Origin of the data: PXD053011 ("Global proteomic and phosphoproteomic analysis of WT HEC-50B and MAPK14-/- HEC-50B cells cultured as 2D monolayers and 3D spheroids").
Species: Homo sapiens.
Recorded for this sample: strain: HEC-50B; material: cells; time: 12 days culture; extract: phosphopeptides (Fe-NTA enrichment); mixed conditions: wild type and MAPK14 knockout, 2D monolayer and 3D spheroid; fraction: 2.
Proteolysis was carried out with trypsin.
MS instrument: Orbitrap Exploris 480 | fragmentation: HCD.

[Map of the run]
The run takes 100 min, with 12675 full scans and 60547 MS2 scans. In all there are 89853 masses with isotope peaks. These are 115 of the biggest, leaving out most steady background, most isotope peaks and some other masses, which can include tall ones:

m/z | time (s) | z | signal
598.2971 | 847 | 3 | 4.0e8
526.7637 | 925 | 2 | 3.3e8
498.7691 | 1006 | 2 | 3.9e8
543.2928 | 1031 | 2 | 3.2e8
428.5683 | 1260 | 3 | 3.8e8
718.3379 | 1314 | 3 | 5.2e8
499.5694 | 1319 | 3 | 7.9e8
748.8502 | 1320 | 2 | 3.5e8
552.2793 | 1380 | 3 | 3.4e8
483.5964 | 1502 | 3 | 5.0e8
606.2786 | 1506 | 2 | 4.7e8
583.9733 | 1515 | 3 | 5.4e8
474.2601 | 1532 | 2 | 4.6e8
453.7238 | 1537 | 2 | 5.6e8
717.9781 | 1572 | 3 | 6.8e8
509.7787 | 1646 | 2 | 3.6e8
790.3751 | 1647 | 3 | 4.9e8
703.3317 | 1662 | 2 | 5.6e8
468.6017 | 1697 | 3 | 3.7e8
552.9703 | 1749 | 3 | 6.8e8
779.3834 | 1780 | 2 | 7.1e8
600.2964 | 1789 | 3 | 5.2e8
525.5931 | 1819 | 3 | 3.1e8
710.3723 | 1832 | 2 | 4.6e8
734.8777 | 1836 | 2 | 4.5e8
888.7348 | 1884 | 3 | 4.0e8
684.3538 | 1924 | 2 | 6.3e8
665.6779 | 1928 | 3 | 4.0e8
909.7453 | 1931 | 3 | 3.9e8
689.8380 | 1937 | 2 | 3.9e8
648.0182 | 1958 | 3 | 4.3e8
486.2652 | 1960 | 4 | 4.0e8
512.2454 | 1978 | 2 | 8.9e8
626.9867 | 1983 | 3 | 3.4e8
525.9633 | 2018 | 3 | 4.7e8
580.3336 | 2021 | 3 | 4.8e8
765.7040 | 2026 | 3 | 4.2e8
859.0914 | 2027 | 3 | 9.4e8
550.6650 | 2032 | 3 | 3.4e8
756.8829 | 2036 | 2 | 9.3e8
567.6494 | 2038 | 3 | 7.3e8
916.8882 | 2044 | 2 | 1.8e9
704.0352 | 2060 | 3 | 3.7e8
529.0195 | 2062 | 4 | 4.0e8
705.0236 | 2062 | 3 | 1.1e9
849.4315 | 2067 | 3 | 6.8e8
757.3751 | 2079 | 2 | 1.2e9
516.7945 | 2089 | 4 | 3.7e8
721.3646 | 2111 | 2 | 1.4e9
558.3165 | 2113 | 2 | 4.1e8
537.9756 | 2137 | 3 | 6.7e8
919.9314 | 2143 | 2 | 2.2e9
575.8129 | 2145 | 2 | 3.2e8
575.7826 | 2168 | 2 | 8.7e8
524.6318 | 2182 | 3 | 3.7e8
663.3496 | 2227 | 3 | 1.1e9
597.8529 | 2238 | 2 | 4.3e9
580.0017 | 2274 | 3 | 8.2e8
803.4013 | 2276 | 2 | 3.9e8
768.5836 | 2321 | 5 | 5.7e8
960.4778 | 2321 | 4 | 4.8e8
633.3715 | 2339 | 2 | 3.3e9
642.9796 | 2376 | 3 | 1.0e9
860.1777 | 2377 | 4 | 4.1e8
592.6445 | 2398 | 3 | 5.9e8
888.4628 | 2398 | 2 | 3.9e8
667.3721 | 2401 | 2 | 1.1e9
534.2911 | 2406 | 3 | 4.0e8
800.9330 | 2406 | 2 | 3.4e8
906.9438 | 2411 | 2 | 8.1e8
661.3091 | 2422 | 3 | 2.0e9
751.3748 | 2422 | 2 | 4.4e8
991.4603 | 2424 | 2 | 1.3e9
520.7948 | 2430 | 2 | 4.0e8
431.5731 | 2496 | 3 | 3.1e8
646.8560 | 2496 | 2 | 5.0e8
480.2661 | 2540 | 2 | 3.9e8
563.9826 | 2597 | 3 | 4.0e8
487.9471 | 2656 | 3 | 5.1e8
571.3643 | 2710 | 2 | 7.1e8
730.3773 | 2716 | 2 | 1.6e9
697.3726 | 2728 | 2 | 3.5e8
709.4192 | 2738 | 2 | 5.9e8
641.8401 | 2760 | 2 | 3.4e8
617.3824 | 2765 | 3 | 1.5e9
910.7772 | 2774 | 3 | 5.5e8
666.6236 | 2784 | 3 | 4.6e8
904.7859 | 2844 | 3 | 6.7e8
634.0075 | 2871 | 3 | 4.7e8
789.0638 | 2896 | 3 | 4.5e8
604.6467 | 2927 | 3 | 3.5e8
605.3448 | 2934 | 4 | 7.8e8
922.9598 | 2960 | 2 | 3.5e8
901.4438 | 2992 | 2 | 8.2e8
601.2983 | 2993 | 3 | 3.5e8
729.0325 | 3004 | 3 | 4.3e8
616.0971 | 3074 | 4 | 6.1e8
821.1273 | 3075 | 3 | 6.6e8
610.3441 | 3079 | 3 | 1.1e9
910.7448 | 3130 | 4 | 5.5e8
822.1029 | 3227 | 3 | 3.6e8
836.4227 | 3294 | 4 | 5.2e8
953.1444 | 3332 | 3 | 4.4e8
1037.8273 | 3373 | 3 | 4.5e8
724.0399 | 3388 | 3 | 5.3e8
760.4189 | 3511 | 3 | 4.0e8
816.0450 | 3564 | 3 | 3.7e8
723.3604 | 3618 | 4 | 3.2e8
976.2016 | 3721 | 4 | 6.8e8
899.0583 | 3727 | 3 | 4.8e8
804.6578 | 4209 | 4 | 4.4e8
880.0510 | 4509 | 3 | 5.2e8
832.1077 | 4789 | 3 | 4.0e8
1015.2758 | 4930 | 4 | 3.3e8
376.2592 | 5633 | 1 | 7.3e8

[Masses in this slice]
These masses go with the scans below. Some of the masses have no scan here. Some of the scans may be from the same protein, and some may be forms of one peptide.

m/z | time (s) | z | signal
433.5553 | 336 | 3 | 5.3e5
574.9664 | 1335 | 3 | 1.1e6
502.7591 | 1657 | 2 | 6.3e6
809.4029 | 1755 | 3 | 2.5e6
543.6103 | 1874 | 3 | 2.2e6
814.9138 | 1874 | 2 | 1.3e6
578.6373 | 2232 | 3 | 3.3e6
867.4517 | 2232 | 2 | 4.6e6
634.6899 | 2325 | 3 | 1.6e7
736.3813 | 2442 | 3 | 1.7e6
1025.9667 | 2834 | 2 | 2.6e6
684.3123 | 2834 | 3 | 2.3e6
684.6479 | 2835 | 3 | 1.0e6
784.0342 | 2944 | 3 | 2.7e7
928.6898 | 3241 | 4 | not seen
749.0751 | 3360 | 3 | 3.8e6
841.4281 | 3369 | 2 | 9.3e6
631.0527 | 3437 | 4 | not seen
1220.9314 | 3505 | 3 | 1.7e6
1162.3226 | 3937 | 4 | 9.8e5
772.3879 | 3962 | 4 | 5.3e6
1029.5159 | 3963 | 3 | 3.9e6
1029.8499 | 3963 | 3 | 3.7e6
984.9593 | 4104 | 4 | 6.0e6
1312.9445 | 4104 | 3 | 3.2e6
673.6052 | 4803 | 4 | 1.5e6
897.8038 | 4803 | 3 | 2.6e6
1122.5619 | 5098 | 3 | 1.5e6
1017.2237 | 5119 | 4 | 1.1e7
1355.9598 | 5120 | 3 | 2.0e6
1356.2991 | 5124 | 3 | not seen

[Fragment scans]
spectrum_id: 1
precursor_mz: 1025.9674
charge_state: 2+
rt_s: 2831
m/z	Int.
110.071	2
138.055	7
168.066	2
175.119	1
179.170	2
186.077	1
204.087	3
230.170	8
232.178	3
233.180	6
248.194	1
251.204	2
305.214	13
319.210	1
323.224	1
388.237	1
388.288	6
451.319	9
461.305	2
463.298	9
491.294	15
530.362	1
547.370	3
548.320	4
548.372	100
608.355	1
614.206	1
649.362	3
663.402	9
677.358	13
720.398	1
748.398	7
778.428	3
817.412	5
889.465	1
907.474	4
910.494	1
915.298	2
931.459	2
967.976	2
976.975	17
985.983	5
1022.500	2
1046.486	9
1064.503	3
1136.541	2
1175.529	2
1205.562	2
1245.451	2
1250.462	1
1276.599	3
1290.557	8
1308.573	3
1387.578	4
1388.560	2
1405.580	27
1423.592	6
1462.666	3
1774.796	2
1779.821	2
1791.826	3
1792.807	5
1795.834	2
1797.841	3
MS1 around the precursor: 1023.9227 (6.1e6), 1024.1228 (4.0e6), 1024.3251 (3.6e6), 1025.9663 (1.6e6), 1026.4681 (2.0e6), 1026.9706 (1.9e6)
Candidates:
- (+304.21)-WGEAS(+79.97)NDEDDPK(+304.21) (confident)
Assigned peaks:
- y1, 451.32
- y2, 548.37
- y3, 663.40
- y4, 778.43
- y5, 907.47
- y6, 1022.50
- y7, 1136.54
- b1, 491.29
- b2, 548.32
- b3, 677.36
- b4, 748.40
- y2-18, 530.36
- y5-18, 889.47
- y8-98, 1205.56
- y9-98, 1276.60
- y11-98, 1462.67
- b5-98, 817.41
- b6-98, 931.46
- b7-98, 1046.49
- b8-98, 1175.53
- b9-98, 1290.56
- b10-98, 1405.58
- a1, 463.30
- a3, 649.36
- a4, 720.40
- precursor-98(2+), 976.98
- whole tag, 305.21

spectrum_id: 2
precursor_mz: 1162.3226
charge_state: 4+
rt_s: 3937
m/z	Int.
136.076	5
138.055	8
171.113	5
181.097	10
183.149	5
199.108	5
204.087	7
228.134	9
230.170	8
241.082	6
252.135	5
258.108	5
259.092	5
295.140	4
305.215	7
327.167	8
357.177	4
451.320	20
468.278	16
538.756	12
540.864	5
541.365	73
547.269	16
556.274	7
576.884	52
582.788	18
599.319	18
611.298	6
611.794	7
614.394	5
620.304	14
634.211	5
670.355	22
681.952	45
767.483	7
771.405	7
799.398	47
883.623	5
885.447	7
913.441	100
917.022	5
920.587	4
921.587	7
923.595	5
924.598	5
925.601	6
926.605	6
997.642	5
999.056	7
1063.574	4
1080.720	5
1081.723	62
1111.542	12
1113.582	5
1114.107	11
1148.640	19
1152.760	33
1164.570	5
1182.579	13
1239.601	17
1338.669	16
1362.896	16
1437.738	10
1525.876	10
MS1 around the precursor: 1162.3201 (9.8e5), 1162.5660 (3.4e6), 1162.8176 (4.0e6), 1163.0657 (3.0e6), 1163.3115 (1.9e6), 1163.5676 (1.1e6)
Candidates:
- (+304.21)-YMAENPTAGVVQEEEEDNLEYDS(+79.97)DGNPIAPTK(+304.21)K(+304.21) (probable)
Assigned peaks:
- y1, 451.32
- y2, 883.62
- y4, 1081.72
- y4(2+), 541.37
- y5, 1152.76
- y5(2+), 576.88
- y7, 1362.90
- y7(2+), 681.95
- y9(2+), 767.48
- b1, 468.28
- b2, 599.32
- b3, 670.36
- b4, 799.40
- b5, 913.44
- b7, 1111.54
- b8, 1182.58
- b9, 1239.60
- b10, 1338.67
- b11, 1437.74
- y12-98(2+), 917.02
- b8-18, 1164.57
- a4, 771.41
- a5, 885.45
- int PT-28, 171.11
- int PT-18, 181.10
- int PT, 199.11
- int VQ, 228.13
- int EE-18, 241.08
- int QE, 258.11
- int EE, 259.09
- int PTAG, 327.17
- int VQE, 357.18
- Imm-Y, 136.08
- whole tag, 305.22

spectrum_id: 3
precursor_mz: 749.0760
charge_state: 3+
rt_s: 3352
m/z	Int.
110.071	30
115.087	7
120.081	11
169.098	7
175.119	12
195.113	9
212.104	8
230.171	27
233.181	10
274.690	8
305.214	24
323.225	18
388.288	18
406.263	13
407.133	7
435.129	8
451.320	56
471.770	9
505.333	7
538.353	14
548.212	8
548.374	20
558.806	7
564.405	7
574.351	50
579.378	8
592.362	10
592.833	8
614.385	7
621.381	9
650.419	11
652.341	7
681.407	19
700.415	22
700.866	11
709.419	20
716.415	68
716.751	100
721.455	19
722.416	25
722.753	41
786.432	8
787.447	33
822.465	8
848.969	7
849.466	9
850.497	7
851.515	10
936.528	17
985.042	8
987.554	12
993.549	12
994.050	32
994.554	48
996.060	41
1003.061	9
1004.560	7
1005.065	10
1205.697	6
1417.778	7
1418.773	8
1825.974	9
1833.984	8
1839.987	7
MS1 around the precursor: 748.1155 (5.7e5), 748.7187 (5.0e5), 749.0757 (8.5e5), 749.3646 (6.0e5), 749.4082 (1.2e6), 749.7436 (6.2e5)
Candidates:
- (+304.21)-TVS(+79.97)PDRLELEAAQK(+304.21) (confident)
Assigned peaks:
- y1, 451.32
- y2, 579.38
- y3, 650.42
- y4, 721.46
- y5, 850.50
- y8, 1205.70
- y9(2+), 681.41
- y11(2+), 787.45
- b1, 406.26
- b2, 505.33
- b3-98, 574.35
- b5-98, 786.43
- b6-98(2+), 471.77
- b8-98(2+), 592.83
- b13-98(2+), 848.97
- precursor-98(3+), 716.42
- whole tag, 305.21
- precursor-98(3+) isotope, 716.75
- b13-98(2+) isotope, 849.47

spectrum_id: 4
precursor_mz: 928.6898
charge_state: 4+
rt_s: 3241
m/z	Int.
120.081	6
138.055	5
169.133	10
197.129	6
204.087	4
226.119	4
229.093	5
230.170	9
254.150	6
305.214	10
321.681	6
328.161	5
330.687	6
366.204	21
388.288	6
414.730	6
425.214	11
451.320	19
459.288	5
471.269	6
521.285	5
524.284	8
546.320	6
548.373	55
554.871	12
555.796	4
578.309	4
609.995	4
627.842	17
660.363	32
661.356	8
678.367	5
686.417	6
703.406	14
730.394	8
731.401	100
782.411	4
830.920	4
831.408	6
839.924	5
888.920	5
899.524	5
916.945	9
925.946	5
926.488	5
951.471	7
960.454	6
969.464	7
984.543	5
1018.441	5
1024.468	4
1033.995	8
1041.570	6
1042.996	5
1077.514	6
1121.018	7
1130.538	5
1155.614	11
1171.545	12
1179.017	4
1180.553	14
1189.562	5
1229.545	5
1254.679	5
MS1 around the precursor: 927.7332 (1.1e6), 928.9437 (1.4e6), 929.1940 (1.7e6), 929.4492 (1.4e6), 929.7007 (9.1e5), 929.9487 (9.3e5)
Candidates:
- (+304.21)-QC(+57.02)N(+0.98)RC(+57.02)DNPFAEVTTLGC(+57.02)EVIYNGC(+57.02)PK(+304.21) (unlikely)
- (+304.21)-QC(+57.02)NRC(+57.02)DN(+0.98)PFAEVTTLGC(+57.02)EVIYNGC(+57.02)PK(+304.21) (unlikely)
Same sequence; the site is what is uncertain.
Assigned peaks (top candidate):
- y1, 451.32
- y2, 548.37
- y7, 1155.61
- y7(2+), 578.31
- y8, 1254.68
- y8(2+), 627.84
- b5, 1024.47
- b18(2+), 1229.55
- Imm-F, 120.08
- whole tag, 305.21

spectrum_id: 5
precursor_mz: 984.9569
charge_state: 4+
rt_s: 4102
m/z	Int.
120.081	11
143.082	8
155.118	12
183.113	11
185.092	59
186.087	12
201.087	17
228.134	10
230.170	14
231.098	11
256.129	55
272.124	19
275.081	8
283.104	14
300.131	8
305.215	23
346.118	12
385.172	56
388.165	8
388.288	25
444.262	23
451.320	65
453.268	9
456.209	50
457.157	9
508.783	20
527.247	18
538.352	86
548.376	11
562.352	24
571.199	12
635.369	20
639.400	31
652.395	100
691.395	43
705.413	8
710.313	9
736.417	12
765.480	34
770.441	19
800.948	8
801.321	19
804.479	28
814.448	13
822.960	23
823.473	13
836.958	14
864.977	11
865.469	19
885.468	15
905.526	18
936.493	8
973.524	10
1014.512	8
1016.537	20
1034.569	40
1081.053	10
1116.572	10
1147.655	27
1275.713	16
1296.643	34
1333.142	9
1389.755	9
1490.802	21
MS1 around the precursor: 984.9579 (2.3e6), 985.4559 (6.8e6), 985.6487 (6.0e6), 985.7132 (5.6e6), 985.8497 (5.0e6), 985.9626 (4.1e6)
Candidates:
- (+42.01)-AAAEAANC(+57.02)IMEVSC(+57.02)GQAESSEK(+304.21)PNAEDMTSK(+304.21) (confident)
Assigned peaks:
- y1, 451.32
- y2, 538.35
- y3, 639.40
- y4, 770.44
- y5, 885.47
- y6, 1014.51
- y9, 1296.64
- y10(2+), 864.98
- y13(2+), 1016.54
- y14(2+), 1081.05
- y15(2+), 1116.57
- b2, 185.09
- b3, 256.13
- b4, 385.17
- b5, 456.21
- b6, 527.25
- b8, 801.32
- a3, 228.13
- int AA, 143.08
- int AN, 186.09
- int AE, 201.09
- int AAE, 272.12
- int NC(+57.02), 275.08
- int ANC(+57.02), 346.12
- int NC(+57.02)I, 388.17
- int EK(+304.21), 562.35
- int SSEK(+304.21), 736.42
- whole tag, 305.22

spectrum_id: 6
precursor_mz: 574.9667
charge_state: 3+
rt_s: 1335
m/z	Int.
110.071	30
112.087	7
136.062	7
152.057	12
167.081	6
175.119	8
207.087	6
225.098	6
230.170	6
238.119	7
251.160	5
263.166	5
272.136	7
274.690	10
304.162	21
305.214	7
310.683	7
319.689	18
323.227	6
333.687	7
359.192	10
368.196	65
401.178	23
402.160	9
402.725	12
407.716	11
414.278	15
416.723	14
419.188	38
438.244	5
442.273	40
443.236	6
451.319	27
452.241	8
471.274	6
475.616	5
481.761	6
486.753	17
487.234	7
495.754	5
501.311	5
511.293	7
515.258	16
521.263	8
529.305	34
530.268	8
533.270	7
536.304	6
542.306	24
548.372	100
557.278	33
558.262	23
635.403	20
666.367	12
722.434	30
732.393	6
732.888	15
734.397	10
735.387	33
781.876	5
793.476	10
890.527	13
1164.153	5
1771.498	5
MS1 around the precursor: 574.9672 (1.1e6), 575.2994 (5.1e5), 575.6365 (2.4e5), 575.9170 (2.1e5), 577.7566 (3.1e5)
Candidates:
- (+304.21)-HSHS(+79.97)PASSPK(+304.21) (confident)
Assigned peaks:
- y1, 451.32
- y2, 548.37
- y2(2+), 274.69
- y3, 635.40
- y4, 722.43
- y5, 793.48
- y6, 890.53
- b1, 442.27
- b2, 529.31
- b3, 666.37
- b3(2+), 333.69
- b2-18, 511.29
- b4-98, 735.39
- b4-98(2+), 368.20
- b5-98(2+), 416.72
- b6-98(2+), 452.24
- b7-98(2+), 495.75
- a1, 414.28
- a2, 501.31
- precursor-98(3+), 542.31
- int SH-18, 207.09
- int SH, 225.10
- Imm-H, 110.07
- whole tag, 305.21

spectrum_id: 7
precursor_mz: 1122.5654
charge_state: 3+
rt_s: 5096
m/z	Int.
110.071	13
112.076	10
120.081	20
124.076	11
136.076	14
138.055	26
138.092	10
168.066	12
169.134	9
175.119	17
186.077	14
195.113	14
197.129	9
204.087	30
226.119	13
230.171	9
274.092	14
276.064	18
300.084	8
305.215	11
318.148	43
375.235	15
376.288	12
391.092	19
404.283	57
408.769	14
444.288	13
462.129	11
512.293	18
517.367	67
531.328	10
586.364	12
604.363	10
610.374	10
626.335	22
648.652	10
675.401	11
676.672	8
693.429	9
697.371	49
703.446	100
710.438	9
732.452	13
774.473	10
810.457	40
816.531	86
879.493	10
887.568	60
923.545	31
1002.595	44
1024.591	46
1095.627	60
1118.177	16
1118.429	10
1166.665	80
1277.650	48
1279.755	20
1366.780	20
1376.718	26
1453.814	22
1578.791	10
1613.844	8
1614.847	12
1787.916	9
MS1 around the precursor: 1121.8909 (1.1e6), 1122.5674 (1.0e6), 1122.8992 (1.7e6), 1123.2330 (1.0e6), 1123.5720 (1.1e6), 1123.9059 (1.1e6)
Candidates:
- (+304.21)-VLWLADC(+57.02)DVSDSSC(+57.02)SSLAATLLANHSLR (confident)
Assigned peaks:
- y1, 175.12
- y3, 375.24
- y4, 512.29
- y5, 626.34
- y6, 697.37
- y7, 810.46
- y8, 923.55
- y9, 1024.59
- y10, 1095.63
- y11, 1166.67
- y12, 1279.76
- y13, 1366.78
- y14, 1453.81
- y15, 1613.84
- y17, 1787.92
- b1, 404.28
- b2, 517.37
- b3, 703.45
- b4, 816.53
- b5, 887.57
- b6, 1002.60
- b8, 1277.65
- b9, 1376.72
- b11, 1578.79
- a1, 376.29
- int DC(+57.02), 276.06
- int DC(+57.02)D, 391.09
- int ADC(+57.02)D, 462.13
- Imm-H, 110.07
- whole tag, 305.22
- y15 isotope, 1614.85

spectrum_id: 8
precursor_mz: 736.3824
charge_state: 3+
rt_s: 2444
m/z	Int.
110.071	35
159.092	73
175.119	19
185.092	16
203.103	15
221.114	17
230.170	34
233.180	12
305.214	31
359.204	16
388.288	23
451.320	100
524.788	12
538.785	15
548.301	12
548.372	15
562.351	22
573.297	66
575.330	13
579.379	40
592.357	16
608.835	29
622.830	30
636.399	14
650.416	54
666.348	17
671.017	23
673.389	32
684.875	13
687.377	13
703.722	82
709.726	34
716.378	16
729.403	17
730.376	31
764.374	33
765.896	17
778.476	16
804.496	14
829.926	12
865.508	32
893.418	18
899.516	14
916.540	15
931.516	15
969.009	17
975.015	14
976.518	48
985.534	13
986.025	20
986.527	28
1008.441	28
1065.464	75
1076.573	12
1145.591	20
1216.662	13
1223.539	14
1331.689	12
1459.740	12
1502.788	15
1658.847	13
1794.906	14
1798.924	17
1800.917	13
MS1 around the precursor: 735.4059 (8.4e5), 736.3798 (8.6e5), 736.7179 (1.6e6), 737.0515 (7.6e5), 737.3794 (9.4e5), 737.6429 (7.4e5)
Candidates:
- (+304.21)-MRPGVAC(+57.02)S(+79.97)VSQAQK(+304.21) (confident)
Assigned peaks:
- y1, 451.32
- y2, 579.38
- y3, 650.42
- y4, 778.48
- y5, 865.51
- b2, 592.36
- b6, 916.54
- b7, 1076.57
- b7(2+), 538.79
- y2-17, 562.35
- b2-17, 575.33
- b4-17, 729.40
- b6-17, 899.52
- b8-98, 1145.59
- b8-98(2+), 573.30
- b9-98(2+), 622.83
- b10-98, 1331.69
- b10-98(2+), 666.35
- b11-98, 1459.74
- b12-98(2+), 765.90
- b13-98, 1658.85
- b13-98(2+), 829.93
- precursor-98(3+), 703.72
- precursor-18(3+), 730.38
- whole tag, 305.21

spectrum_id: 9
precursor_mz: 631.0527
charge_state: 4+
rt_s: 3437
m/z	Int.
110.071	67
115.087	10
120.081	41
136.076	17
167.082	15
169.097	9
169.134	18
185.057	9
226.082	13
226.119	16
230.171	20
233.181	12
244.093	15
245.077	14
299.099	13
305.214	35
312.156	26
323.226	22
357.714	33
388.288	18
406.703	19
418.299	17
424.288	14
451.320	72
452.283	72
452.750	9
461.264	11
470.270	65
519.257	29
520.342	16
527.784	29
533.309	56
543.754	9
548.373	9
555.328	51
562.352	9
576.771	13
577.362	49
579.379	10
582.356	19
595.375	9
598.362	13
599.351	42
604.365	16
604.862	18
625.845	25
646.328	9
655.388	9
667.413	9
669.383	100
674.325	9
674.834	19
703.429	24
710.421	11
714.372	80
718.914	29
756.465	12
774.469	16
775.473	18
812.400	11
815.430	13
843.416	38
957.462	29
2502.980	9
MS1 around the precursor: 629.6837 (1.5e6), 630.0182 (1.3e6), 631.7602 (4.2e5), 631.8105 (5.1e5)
Candidates:
- (+304.21)-FFDENESPVDPQHGS(+79.97)K(+304.21) (confident)
Assigned peaks:
- y1, 451.32
- y4, 812.40
- y4(2+), 406.70
- y6(2+), 519.26
- y7(2+), 576.77
- y9(2+), 674.83
- b1, 452.28
- b2, 599.35
- b3, 714.37
- b4, 843.42
- b5, 957.46
- y2-98, 520.34
- y3-98, 577.36
- y4-98(2+), 357.71
- y6-98(2+), 470.27
- y7-98(2+), 527.78
- y9-98(2+), 625.85
- a1, 424.29
- a4, 815.43
- int EN-18, 226.08
- int PQ, 226.12
- int EN, 244.09
- int DE, 245.08
- int PVD, 312.16
- int PVDPQH, 674.33
- Imm-H, 110.07
- Imm-F, 120.08
- whole tag, 305.21

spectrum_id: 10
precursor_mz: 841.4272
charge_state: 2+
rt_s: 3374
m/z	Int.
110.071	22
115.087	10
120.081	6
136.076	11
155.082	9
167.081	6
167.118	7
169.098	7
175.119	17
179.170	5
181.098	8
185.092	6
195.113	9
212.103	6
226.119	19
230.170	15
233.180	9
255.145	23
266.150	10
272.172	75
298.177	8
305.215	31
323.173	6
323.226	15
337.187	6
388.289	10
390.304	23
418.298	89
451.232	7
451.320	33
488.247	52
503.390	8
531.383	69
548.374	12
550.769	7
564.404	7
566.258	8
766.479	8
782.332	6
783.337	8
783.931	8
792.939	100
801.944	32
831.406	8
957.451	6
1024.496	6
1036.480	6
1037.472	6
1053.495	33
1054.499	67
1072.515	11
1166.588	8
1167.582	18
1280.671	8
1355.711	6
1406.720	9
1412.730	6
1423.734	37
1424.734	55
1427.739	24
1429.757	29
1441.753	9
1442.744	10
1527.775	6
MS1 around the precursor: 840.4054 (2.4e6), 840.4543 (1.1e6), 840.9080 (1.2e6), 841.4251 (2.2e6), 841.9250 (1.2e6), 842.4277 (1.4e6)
Candidates:
- (+304.21)-LIPGS(+79.97)NLDSEPR (probable)
Assigned peaks:
- y1, 175.12
- y2, 272.17
- y4, 488.25
- b1, 418.30
- b2, 531.38
- y2-17, 255.15
- y10-98, 1053.50
- y11-98, 1166.59
- a1, 390.30
- a2, 503.39
- whole tag, 305.22

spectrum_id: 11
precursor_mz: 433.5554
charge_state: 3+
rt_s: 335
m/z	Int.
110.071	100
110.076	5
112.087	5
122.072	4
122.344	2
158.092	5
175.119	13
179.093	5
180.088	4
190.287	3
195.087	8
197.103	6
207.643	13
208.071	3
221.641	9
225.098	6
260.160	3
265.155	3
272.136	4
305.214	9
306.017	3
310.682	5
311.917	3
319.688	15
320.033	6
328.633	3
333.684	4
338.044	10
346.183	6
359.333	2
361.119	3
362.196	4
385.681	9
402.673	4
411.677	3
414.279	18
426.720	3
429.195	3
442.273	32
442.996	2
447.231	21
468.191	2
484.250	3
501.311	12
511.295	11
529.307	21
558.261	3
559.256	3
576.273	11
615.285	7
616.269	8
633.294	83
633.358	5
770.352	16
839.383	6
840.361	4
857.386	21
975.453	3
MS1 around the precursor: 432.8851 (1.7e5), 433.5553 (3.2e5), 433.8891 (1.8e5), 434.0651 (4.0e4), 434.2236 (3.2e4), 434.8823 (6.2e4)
Candidates:
- (+304.21)-HSHGETGNR (confident)
Assigned peaks:
- y1, 175.12
- y3, 346.18
- y4, 447.23
- y5, 576.27
- y6, 633.29
- y7, 770.35
- y7(2+), 385.68
- y8, 857.39
- y8(2+), 429.20
- b1, 442.27
- b1(2+), 221.64
- b2, 529.31
- b2(2+), 265.16
- b3(2+), 333.68
- b4(2+), 362.20
- b5(2+), 426.72
- y1-17, 158.09
- y2-17, 272.14
- y5-18, 558.26
- y6-18, 615.29
- y6-17, 616.27
- y8-18, 839.38
- y8-17, 840.36
- b2-18, 511.30
- a1, 414.28
- a2, 501.31
- int HG, 195.09
- int SH-28, 197.10
- int SH, 225.10
- Imm-H, 110.07
- Imm-R-17, 112.09
- whole tag, 305.21

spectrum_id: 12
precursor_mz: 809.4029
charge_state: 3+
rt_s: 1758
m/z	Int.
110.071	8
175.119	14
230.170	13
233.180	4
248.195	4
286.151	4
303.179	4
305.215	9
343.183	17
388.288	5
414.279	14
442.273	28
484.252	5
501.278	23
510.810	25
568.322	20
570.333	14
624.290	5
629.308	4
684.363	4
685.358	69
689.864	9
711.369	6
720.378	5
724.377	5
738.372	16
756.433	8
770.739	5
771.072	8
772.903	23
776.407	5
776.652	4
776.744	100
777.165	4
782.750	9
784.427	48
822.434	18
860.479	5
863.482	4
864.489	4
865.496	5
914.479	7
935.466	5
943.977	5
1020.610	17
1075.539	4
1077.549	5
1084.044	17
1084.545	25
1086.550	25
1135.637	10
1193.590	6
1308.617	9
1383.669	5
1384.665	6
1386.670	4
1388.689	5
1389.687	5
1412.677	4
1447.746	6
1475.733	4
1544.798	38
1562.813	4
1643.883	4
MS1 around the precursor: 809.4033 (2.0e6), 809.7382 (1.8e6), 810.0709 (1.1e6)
Candidates:
- (+304.21)-HQDVPS(+79.97)QDDSK(+304.21)PTQR (confident)
Assigned peaks:
- y1, 175.12
- y2, 303.18
- y4, 501.28
- y6, 1020.61
- y6(2+), 510.81
- y7, 1135.64
- y7(2+), 568.32
- y9(2+), 689.86
- b1, 442.27
- b2, 570.33
- b3, 685.36
- b3(2+), 343.18
- b4, 784.43
- y2-17, 286.15
- y4-17, 484.25
- y10-98, 1447.75
- y10-98(2+), 724.38
- y11-98, 1544.80
- y11-98(2+), 772.90
- y12-98(2+), 822.43
- y14-98(2+), 943.98
- b8-98, 1193.59
- b9-98, 1308.62
- b11-98(2+), 914.48
- b14-98(2+), 1077.55
- a1, 414.28
- a4, 756.43
- precursor-98(3+), 776.74
- Imm-H, 110.07
- whole tag, 305.22

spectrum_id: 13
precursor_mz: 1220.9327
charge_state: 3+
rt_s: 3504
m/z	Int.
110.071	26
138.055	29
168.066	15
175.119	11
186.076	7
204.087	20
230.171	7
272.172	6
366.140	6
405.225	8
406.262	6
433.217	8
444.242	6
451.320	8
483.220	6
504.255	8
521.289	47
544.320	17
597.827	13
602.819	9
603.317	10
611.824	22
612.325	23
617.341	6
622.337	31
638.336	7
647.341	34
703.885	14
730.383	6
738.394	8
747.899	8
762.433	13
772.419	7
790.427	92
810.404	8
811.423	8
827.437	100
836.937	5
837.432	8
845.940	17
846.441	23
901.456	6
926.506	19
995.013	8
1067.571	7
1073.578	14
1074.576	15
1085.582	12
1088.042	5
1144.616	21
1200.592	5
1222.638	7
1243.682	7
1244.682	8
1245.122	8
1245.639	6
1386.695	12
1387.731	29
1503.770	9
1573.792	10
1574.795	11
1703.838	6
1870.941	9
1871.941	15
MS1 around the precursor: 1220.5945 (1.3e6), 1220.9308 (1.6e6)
Candidates:
- (+304.21)-TDTPAPPTHALSQS(+79.97)PAEADGSVAFVPGEAQVAR at M+2 (likely)
- (+304.21)-TDTPAPPTHALS(+79.97)QSPAEADGSVAFVPGEAQVAR at M+2 (unlikely)
Same sequence; the site is what is uncertain.
Assigned peaks (top candidate):
- y1, 175.12
- y5, 544.32
- y7, 730.38
- y8, 827.44
- y9, 926.51
- y10, 1073.58
- y11, 1144.62
- y12, 1243.68
- y14, 1387.73
- y16, 1573.79
- y19, 1870.94
- b1, 406.26
- b2, 521.29
- b3, 622.34
- b5, 790.43
- b8, 1085.58
- b9, 1222.64
- b9(2+), 611.82
- b10(2+), 647.34
- b11(2+), 703.89
- b13(2+), 811.42
- y8-17, 810.40
- b5-18, 772.42
- b8-18, 1067.57
- b9-18(2+), 602.82
- b10-18(2+), 638.34
- b12-18(2+), 738.39
- b14-98(2+), 845.94
- a5, 762.43
- int PPTH, 433.22
- int PGEAQ, 483.22
- int PPTHA, 504.26
- int PPTHAL, 617.34
- Imm-H, 110.07
- b9-18(2+) isotope, 603.32
- b9(2+) isotope, 612.33
- b14-98(2+) isotope, 846.44
- y10 isotope, 1074.58
- y12 isotope, 1244.68
- y16 isotope, 1574.80
- y19 isotope, 1871.94

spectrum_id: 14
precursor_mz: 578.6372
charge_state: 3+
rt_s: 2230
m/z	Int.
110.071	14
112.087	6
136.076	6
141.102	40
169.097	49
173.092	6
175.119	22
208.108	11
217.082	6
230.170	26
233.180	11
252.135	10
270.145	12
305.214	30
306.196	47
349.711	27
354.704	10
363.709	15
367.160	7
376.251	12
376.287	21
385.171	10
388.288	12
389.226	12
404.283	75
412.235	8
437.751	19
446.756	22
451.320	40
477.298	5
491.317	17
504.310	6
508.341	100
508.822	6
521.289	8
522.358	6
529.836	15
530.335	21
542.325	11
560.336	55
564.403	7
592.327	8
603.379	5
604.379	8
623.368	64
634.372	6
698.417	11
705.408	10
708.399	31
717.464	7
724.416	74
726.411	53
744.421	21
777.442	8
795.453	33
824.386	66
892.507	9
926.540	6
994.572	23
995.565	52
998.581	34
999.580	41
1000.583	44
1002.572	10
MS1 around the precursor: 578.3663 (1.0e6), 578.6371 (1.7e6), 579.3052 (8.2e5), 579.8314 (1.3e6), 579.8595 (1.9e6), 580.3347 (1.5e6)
Candidates:
- (+304.21)-VSS(+79.97)PSPATDGK(+304.21) (probable)
Assigned peaks:
- y1, 451.32
- y2, 508.34
- y3, 623.37
- y4, 724.42
- y5, 795.45
- y6, 892.51
- y6(2+), 446.76
- b1, 404.28
- b2, 491.32
- y5-18, 777.44
- y5-18(2+), 389.23
- y6-18(2+), 437.75
- b3-98, 560.34
- b5-98, 744.42
- b5-18, 824.39
- a1, 376.29
- int PA-28, 141.10
- int PA, 169.10
- int AT, 173.09
- int TD, 217.08
- int PAT-18, 252.14
- int PAT, 270.15
- int PATD, 385.17
- whole tag, 305.21

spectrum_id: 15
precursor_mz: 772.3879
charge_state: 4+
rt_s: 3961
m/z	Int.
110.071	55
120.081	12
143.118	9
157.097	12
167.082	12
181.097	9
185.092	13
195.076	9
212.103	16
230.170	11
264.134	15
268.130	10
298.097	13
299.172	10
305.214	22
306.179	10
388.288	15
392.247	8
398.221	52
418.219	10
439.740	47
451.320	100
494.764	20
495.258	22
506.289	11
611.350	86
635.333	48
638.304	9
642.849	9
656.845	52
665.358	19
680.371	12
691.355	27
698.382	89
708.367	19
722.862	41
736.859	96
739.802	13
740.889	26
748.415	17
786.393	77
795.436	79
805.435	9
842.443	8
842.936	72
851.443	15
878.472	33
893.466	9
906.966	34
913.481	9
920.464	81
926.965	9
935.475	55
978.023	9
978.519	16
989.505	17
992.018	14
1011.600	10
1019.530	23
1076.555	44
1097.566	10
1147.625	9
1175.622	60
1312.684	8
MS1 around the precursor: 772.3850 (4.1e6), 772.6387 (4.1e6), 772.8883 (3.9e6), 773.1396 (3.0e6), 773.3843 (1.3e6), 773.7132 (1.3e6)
Candidates:
- (+304.21)-SNELGDVGVHC(+57.02)VLQGLQT(+79.97)PSC(+57.02)K(+304.21) (confident)
Assigned peaks:
- y1, 451.32
- y2, 611.35
- y2(2+), 306.18
- y3, 698.38
- y4, 795.44
- y4(2+), 398.22
- b1, 392.25
- b2, 506.29
- b3, 635.33
- b4, 748.42
- b5, 805.44
- b6, 920.46
- b7, 1019.53
- b8, 1076.56
- b9, 1175.62
- b10, 1312.68
- b10(2+), 656.85
- b11(2+), 736.86
- b12(2+), 786.39
- b13(2+), 842.94
- b14(2+), 906.97
- b15(2+), 935.48
- b16(2+), 992.02
- y3-18, 680.37
- y5-98, 878.47
- y5-98(2+), 439.74
- b15-17(2+), 926.97
- b18-98(2+), 1097.57
- a9, 1147.63
- int VG, 157.10
- int PS-18, 167.08
- int PS, 185.09
- int HC(+57.02), 298.10
- int LQG, 299.17
- Imm-H, 110.07
- whole tag, 305.21

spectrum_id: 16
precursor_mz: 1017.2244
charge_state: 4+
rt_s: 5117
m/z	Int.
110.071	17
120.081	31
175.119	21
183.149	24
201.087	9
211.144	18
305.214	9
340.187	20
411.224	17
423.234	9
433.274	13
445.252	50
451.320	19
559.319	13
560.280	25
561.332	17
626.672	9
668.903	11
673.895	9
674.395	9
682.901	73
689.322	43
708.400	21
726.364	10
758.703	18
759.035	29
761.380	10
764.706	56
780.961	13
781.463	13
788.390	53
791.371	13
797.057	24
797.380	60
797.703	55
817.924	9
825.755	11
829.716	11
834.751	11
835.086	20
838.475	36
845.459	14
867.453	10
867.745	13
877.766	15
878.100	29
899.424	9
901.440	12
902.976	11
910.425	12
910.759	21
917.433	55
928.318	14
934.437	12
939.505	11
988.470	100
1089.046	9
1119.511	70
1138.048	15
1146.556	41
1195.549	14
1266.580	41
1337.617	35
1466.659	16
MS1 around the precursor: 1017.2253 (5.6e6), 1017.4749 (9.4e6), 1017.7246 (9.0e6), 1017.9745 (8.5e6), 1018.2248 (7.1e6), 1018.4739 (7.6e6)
Candidates:
- (+304.21)-QQFHSK(+304.21)PVDSDS(+79.97)DDDPLEAFMAEVEDQAAR (probable)
- (+304.21)-QQFHSK(+304.21)PVDS(+79.97)DSDDDPLEAFMAEVEDQAAR (unlikely)
Same sequence; the site is what is uncertain.
Assigned peaks (top candidate):
- y1, 175.12
- y4, 445.25
- y5, 560.28
- y6, 689.32
- y7, 788.39
- y8, 917.43
- y9, 988.47
- y10, 1119.51
- y11, 1266.58
- y12, 1337.62
- y13, 1466.66
- b1, 433.27
- b2, 561.33
- b3, 708.40
- b4, 845.46
- b4(2+), 423.23
- b6(2+), 682.90
- b8(2+), 780.96
- b9(2+), 838.48
- b9(3+), 559.32
- b11(2+), 939.51
- b11(3+), 626.67
- b15(2+), 1195.55
- b16(3+), 829.72
- b18(3+), 910.43
- y8-18, 899.42
- b6-18(2+), 673.90
- b14-98(2+), 1089.05
- b15-98(2+), 1146.56
- int PL-28, 183.15
- int EA, 201.09
- int PL, 211.14
- int PLE, 340.19
- int PLEA, 411.22
- Imm-H, 110.07
- Imm-F, 120.08
- whole tag, 305.21
- b6-18(2+) isotope, 674.40
- b8(2+) isotope, 781.46
- b18(3+) isotope, 910.76

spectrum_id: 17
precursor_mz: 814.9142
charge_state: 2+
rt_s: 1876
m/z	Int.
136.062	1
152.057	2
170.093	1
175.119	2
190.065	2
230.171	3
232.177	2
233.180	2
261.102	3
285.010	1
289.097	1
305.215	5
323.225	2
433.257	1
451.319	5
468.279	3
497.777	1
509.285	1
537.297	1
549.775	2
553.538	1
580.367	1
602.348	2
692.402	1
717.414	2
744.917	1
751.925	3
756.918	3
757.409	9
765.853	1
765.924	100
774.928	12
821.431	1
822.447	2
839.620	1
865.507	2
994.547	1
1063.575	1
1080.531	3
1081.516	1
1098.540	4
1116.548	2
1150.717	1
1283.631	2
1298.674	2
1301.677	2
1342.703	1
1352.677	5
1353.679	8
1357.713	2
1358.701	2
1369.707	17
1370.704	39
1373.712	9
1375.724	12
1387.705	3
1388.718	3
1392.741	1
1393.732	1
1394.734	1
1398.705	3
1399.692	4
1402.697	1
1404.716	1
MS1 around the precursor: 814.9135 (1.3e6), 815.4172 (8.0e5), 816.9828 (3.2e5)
Candidates:
- (+304.21)-YS(+79.97)EREEK(+304.21) (confident)
Assigned peaks:
- y1, 451.32
- y2, 580.37
- y4, 865.51
- y4(2+), 433.26
- y5, 994.55
- y5(2+), 497.78
- b1, 468.28
- y6-98, 1063.58
- b2-98, 537.30
- b4-98, 822.45
- b6-98, 1080.53
- precursor-98(2+), 765.92
- whole tag, 305.22

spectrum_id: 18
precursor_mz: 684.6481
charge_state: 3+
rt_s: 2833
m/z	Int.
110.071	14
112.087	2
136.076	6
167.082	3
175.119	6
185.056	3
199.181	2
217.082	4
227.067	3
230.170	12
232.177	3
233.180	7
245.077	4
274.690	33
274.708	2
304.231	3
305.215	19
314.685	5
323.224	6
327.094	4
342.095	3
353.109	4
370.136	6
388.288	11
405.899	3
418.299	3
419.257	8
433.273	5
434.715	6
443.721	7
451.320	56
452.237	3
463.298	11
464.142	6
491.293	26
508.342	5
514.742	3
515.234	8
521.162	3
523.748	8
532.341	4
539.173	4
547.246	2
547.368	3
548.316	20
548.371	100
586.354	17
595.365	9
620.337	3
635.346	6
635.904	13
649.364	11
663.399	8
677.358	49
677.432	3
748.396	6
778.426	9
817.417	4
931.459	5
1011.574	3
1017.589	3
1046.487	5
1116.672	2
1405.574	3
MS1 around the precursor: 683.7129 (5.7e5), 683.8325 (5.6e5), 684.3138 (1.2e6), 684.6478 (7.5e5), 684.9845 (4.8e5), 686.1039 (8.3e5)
Candidates:
- (+304.21)-WGEAS(+79.97)NDEDDPK(+304.21) at M+1 (confident)
Assigned peaks:
- y1, 451.32
- y2, 548.37
- y2(2+), 274.69
- y3, 663.40
- y4, 778.43
- b1, 491.29
- b2, 548.32
- b3, 677.36
- b4, 748.40
- b5-98, 817.42
- b6-98, 931.46
- b7-98, 1046.49
- b10-98, 1405.57
- a1, 463.30
- a3, 649.36
- int DE-28, 217.08
- int DE-18, 227.07
- int DE, 245.08
- whole tag, 305.22

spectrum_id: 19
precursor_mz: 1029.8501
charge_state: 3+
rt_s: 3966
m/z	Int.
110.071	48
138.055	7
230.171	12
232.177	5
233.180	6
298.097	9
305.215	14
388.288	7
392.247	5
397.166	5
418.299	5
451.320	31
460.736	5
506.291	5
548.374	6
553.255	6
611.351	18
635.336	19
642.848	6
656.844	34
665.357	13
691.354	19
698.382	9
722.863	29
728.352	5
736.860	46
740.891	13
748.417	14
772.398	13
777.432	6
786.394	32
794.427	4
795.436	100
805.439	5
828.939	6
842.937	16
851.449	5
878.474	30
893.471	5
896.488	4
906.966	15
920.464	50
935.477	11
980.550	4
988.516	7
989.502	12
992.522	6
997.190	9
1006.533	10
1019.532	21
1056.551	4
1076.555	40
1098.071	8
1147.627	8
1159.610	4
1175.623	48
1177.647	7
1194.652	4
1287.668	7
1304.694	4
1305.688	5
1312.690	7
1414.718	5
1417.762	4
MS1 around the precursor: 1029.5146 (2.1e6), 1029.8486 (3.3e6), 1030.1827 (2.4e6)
Candidates:
- (+304.21)-SNELGDVGVHC(+57.02)VLQGLQT(+79.97)PSC(+57.02)K(+304.21) at M+1 (confident)
Assigned peaks:
- y1, 451.32
- y2, 611.35
- y3, 698.38
- y4, 795.44
- b1, 392.25
- b2, 506.29
- b3, 635.34
- b4, 748.42
- b5, 805.44
- b6, 920.46
- b7, 1019.53
- b8, 1076.56
- b9, 1175.62
- b10, 1312.69
- b10(2+), 656.84
- b11(2+), 736.86
- b12(2+), 786.39
- b13(2+), 842.94
- b14(2+), 906.97
- b15(2+), 935.48
- y4-18, 777.43
- y5-98, 878.47
- y6-98, 1006.53
- y9-98, 1304.69
- b11-17(2+), 728.35
- a9, 1147.63
- int HC(+57.02), 298.10
- int VHC(+57.02), 397.17
- Imm-H, 110.07
- whole tag, 305.22
- y9-98 isotope, 1305.69

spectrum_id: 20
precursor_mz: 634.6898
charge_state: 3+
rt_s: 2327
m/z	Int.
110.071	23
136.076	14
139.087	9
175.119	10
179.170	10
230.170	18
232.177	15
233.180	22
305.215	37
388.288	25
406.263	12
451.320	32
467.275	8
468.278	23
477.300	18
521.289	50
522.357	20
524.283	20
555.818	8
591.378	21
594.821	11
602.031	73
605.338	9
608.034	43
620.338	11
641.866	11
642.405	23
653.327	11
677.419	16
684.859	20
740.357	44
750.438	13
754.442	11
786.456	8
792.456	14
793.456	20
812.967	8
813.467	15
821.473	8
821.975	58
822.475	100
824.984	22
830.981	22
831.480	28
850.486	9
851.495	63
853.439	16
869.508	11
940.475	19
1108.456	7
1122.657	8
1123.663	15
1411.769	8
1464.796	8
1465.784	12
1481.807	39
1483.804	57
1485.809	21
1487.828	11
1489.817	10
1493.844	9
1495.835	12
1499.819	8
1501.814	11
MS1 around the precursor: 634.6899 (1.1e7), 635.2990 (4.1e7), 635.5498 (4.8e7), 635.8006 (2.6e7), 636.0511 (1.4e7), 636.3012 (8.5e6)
Candidates:
- (+304.21)-TDK(+304.21)PYS(+79.97)AK(+304.21) (confident)
Assigned peaks:
- y1, 451.32
- y2, 522.36
- b1, 406.26
- b2, 521.29
- b3(2+), 477.30
- y3-98, 591.38
- y4-98, 754.44
- y5-98, 851.50
- y6-98(2+), 642.41
- b6-98(2+), 641.87
- precursor-98(3+), 602.03
- Imm-Y, 136.08
- whole tag, 305.22

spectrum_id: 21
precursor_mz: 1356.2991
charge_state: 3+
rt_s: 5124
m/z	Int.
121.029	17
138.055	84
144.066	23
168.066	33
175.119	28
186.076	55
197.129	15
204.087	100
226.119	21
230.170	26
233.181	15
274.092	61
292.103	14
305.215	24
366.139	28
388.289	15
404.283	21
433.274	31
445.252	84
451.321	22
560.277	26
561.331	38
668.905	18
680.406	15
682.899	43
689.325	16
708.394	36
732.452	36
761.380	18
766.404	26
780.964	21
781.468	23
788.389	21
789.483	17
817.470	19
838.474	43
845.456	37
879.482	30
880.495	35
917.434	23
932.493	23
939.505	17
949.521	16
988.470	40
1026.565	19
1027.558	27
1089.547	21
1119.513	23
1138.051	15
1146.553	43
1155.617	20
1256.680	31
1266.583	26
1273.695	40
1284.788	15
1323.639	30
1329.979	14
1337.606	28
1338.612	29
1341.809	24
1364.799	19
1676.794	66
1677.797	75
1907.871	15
Candidates:
- (+304.21)-QQFHSK(+304.21)PVDSDS(+79.97)DDDPLEAFMAEVEDQAAR at M+1 (probable)
- (+304.21)-QQFHSK(+304.21)PVDS(+79.97)DSDDDPLEAFMAEVEDQAAR at M+1 (unlikely)
Same sequence; the site is what is uncertain.
Assigned peaks (top candidate):
- y1, 175.12
- y4, 445.25
- y5, 560.28
- y6, 689.33
- y7, 788.39
- y8, 917.43
- y9, 988.47
- y10, 1119.51
- y11, 1266.58
- y12, 1337.61
- y15, 1676.79
- b1, 433.27
- b2, 561.33
- b3, 708.39
- b4, 845.46
- b5, 932.49
- b6, 1364.80
- b6(2+), 682.90
- b8(2+), 780.96
- b9(2+), 838.47
- b11(2+), 939.51
- b15-98(2+), 1146.55
- a3, 680.41
- a4, 817.47
- whole tag, 305.22
- b8(2+) isotope, 781.47
- y12 isotope, 1338.61
- y15 isotope, 1677.80

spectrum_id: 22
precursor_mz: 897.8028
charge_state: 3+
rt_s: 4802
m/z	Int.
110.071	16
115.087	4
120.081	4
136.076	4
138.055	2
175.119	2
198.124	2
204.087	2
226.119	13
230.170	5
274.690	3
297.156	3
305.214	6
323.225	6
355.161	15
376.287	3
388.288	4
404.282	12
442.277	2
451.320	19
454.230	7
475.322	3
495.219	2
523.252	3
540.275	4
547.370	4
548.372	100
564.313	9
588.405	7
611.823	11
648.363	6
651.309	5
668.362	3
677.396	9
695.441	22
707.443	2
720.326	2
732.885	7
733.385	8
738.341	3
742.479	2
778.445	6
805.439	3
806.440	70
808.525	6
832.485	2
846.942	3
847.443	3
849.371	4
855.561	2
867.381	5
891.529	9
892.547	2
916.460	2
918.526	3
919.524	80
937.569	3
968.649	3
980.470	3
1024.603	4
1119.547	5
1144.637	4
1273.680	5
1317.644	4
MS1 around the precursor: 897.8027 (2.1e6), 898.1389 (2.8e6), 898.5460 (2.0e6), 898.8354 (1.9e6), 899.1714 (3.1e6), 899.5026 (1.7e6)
Candidates:
- (+304.21)-VC(+57.02)LEIPQEVS(+79.97)QSELFPK(+304.21) (probable)
Assigned peaks:
- y1, 451.32
- y2, 548.37
- y2(2+), 274.69
- y3, 695.44
- y4, 808.53
- y5, 937.57
- y6, 1024.60
- b1, 404.28
- b2, 564.31
- b3, 677.40
- b4, 806.44
- b5, 919.52
- b7, 1144.64
- b8, 1273.68
- a1, 376.29
- a4, 778.45
- a5, 891.53
- int PQ-28, 198.12
- int PQ, 226.12
- int PQE, 355.16
- int PQEV, 454.23
- Imm-F, 120.08
- whole tag, 305.21

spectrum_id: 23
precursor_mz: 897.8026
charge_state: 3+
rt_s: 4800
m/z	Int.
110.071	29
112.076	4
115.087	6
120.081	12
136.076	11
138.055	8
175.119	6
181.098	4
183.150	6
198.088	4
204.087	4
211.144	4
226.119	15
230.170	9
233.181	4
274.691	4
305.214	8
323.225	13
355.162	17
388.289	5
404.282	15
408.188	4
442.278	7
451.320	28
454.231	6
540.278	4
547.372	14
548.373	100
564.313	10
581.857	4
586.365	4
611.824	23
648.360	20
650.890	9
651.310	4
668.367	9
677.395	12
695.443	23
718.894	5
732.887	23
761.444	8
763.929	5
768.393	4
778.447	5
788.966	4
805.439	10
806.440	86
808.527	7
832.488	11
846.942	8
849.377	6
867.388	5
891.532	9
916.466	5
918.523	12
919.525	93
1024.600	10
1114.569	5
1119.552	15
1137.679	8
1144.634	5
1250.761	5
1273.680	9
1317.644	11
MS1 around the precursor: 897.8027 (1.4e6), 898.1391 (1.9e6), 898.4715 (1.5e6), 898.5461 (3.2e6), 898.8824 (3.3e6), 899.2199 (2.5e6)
Same precursor as scan 22 and at about the same time. Shared peaks include that scan's b7, b8, y1, y2, y2(2+), y3, y4 and y6.
Candidates:
- (+304.21)-VC(+57.02)LEIPQEVS(+79.97)QSELFPK(+304.21) (probable)
Assigned peaks:
- y1, 451.32
- y2, 548.37
- y2(2+), 274.69
- y3, 695.44
- y4, 808.53
- y6, 1024.60
- b1, 404.28
- b2, 564.31
- b3, 677.40
- b4, 806.44
- b5, 919.53
- b7, 1144.63
- b8, 1273.68
- a4, 778.45
- a5, 891.53
- int IP-28, 183.15
- int IP, 211.14
- int PQ, 226.12
- int PQE, 355.16
- int PQEV, 454.23
- Imm-F, 120.08
- whole tag, 305.21

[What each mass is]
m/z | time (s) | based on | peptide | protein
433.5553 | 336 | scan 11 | (+304.21)-HSHGETGNR | DDX42
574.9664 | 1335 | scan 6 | (+304.21)-HSHS(+79.97)PASSPK(+304.21) | JPH1
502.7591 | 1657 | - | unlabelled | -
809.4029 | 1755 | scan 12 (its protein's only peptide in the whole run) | (+304.21)-HQDVPS(+79.97)QDDSK(+304.21)PTQR | AASDHPPT (rests on one peptide)
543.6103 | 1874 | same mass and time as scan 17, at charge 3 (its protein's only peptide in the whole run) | (+304.21)-YS(+79.97)EREEK(+304.21) | FBXO38 (rests on one peptide)
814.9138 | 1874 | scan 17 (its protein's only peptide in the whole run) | (+304.21)-YS(+79.97)EREEK(+304.21) | FBXO38 (rests on one peptide)
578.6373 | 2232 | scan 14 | (+304.21)-VSS(+79.97)PSPATDGK(+304.21) | PHF20L1
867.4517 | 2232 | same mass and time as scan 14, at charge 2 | (+304.21)-VSS(+79.97)PSPATDGK(+304.21) | PHF20L1
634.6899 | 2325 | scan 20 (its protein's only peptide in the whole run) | (+304.21)-TDK(+304.21)PYS(+79.97)AK(+304.21) | CLDN4 (rests on one peptide)
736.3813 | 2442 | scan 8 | (+304.21)-MRPGVAC(+57.02)S(+79.97)VSQAQK(+304.21) | RPL9
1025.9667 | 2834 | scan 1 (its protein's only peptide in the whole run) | (+304.21)-WGEAS(+79.97)NDEDDPK(+304.21) | SNAPC4 (rests on one peptide)
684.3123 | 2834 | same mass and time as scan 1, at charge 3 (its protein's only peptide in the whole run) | (+304.21)-WGEAS(+79.97)NDEDDPK(+304.21) | SNAPC4 (rests on one peptide)
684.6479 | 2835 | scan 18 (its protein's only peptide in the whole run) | (+304.21)-WGEAS(+79.97)NDEDDPK(+304.21) at M+1 | SNAPC4 (rests on one peptide)
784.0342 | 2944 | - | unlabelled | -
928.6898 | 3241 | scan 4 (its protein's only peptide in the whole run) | (+304.21)-QC(+57.02)N(+0.98)RC(+57.02)DNPFAEVTTLGC(+57.02)EVIYNGC(+57.02)PK(+304.21) (only a guess) | CELSR1, if the peptide is right (rests on one peptide)
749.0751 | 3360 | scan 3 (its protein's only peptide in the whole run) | (+304.21)-TVS(+79.97)PDRLELEAAQK(+304.21) | KPNB1 (rests on one peptide)
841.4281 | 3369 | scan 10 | (+304.21)-LIPGS(+79.97)NLDSEPR | GOLM2
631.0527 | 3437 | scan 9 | (+304.21)-FFDENESPVDPQHGS(+79.97)K(+304.21) | GOLM2
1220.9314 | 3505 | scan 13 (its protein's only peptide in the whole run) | (+304.21)-TDTPAPPTHALSQS(+79.97)PAEADGSVAFVPGEAQVAR at M+2 (site uncertain) | SNAPC4 (rests on one peptide)
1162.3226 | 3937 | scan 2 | (+304.21)-YMAENPTAGVVQEEEEDNLEYDS(+79.97)DGNPIAPTK(+304.21)K(+304.21) | DDX42
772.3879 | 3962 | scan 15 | (+304.21)-SNELGDVGVHC(+57.02)VLQGLQT(+79.97)PSC(+57.02)K(+304.21) | RNH1
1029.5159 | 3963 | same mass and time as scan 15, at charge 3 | (+304.21)-SNELGDVGVHC(+57.02)VLQGLQT(+79.97)PSC(+57.02)K(+304.21) | RNH1
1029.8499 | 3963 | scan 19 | (+304.21)-SNELGDVGVHC(+57.02)VLQGLQT(+79.97)PSC(+57.02)K(+304.21) at M+1 | RNH1
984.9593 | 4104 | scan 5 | (+42.01)-AAAEAANC(+57.02)IMEVSC(+57.02)GQAESSEK(+304.21)PNAEDMTSK(+304.21) | PRMT1 (or a close relative)
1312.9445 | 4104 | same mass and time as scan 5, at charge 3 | (+42.01)-AAAEAANC(+57.02)IMEVSC(+57.02)GQAESSEK(+304.21)PNAEDMTSK(+304.21) | PRMT1 (or a close relative)
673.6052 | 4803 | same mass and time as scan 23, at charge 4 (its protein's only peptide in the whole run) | (+304.21)-VC(+57.02)LEIPQEVS(+79.97)QSELFPK(+304.21) | KDM4A (rests on one peptide)
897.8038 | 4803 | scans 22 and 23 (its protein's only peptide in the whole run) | (+304.21)-VC(+57.02)LEIPQEVS(+79.97)QSELFPK(+304.21) | KDM4A (rests on one peptide)
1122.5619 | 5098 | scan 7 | (+304.21)-VLWLADC(+57.02)DVSDSSC(+57.02)SSLAATLLANHSLR | RNH1
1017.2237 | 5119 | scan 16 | (+304.21)-QQFHSK(+304.21)PVDSDS(+79.97)DDDPLEAFMAEVEDQAAR (site uncertain) | DDX42
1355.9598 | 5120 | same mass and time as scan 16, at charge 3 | (+304.21)-QQFHSK(+304.21)PVDSDS(+79.97)DDDPLEAFMAEVEDQAAR (site uncertain) | DDX42
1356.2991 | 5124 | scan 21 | (+304.21)-QQFHSK(+304.21)PVDSDS(+79.97)DDDPLEAFMAEVEDQAAR at M+1 (site uncertain) | DDX42

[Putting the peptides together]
- Scans 1, 13 and 18: 2 peptides of snRNA-activating protein complex subunit 4 (SNAPC4, Q5SXM2). These scans cover residues 64-75 and 1150-1182 of its 1469 residues.
- Scans 2, 11, 16 and 21: 3 peptides of ATP-dependent RNA helicase DDX42 (DDX42, Q86XP3). These scans cover residues 100-129, 163-195 and 819-827 of its 938 residues.
- Scans 7, 15 and 19: 2 peptides of Ribonuclease inhibitor (RNH1, P13489). These scans cover residues 65-86 and 374-401 of its 461 residues.
- Scans 9 and 10: 2 peptides of Protein GOLM2 (GOLM2, Q6P4E1). These scans cover residues 324-335 and 360-375 of its 436 residues.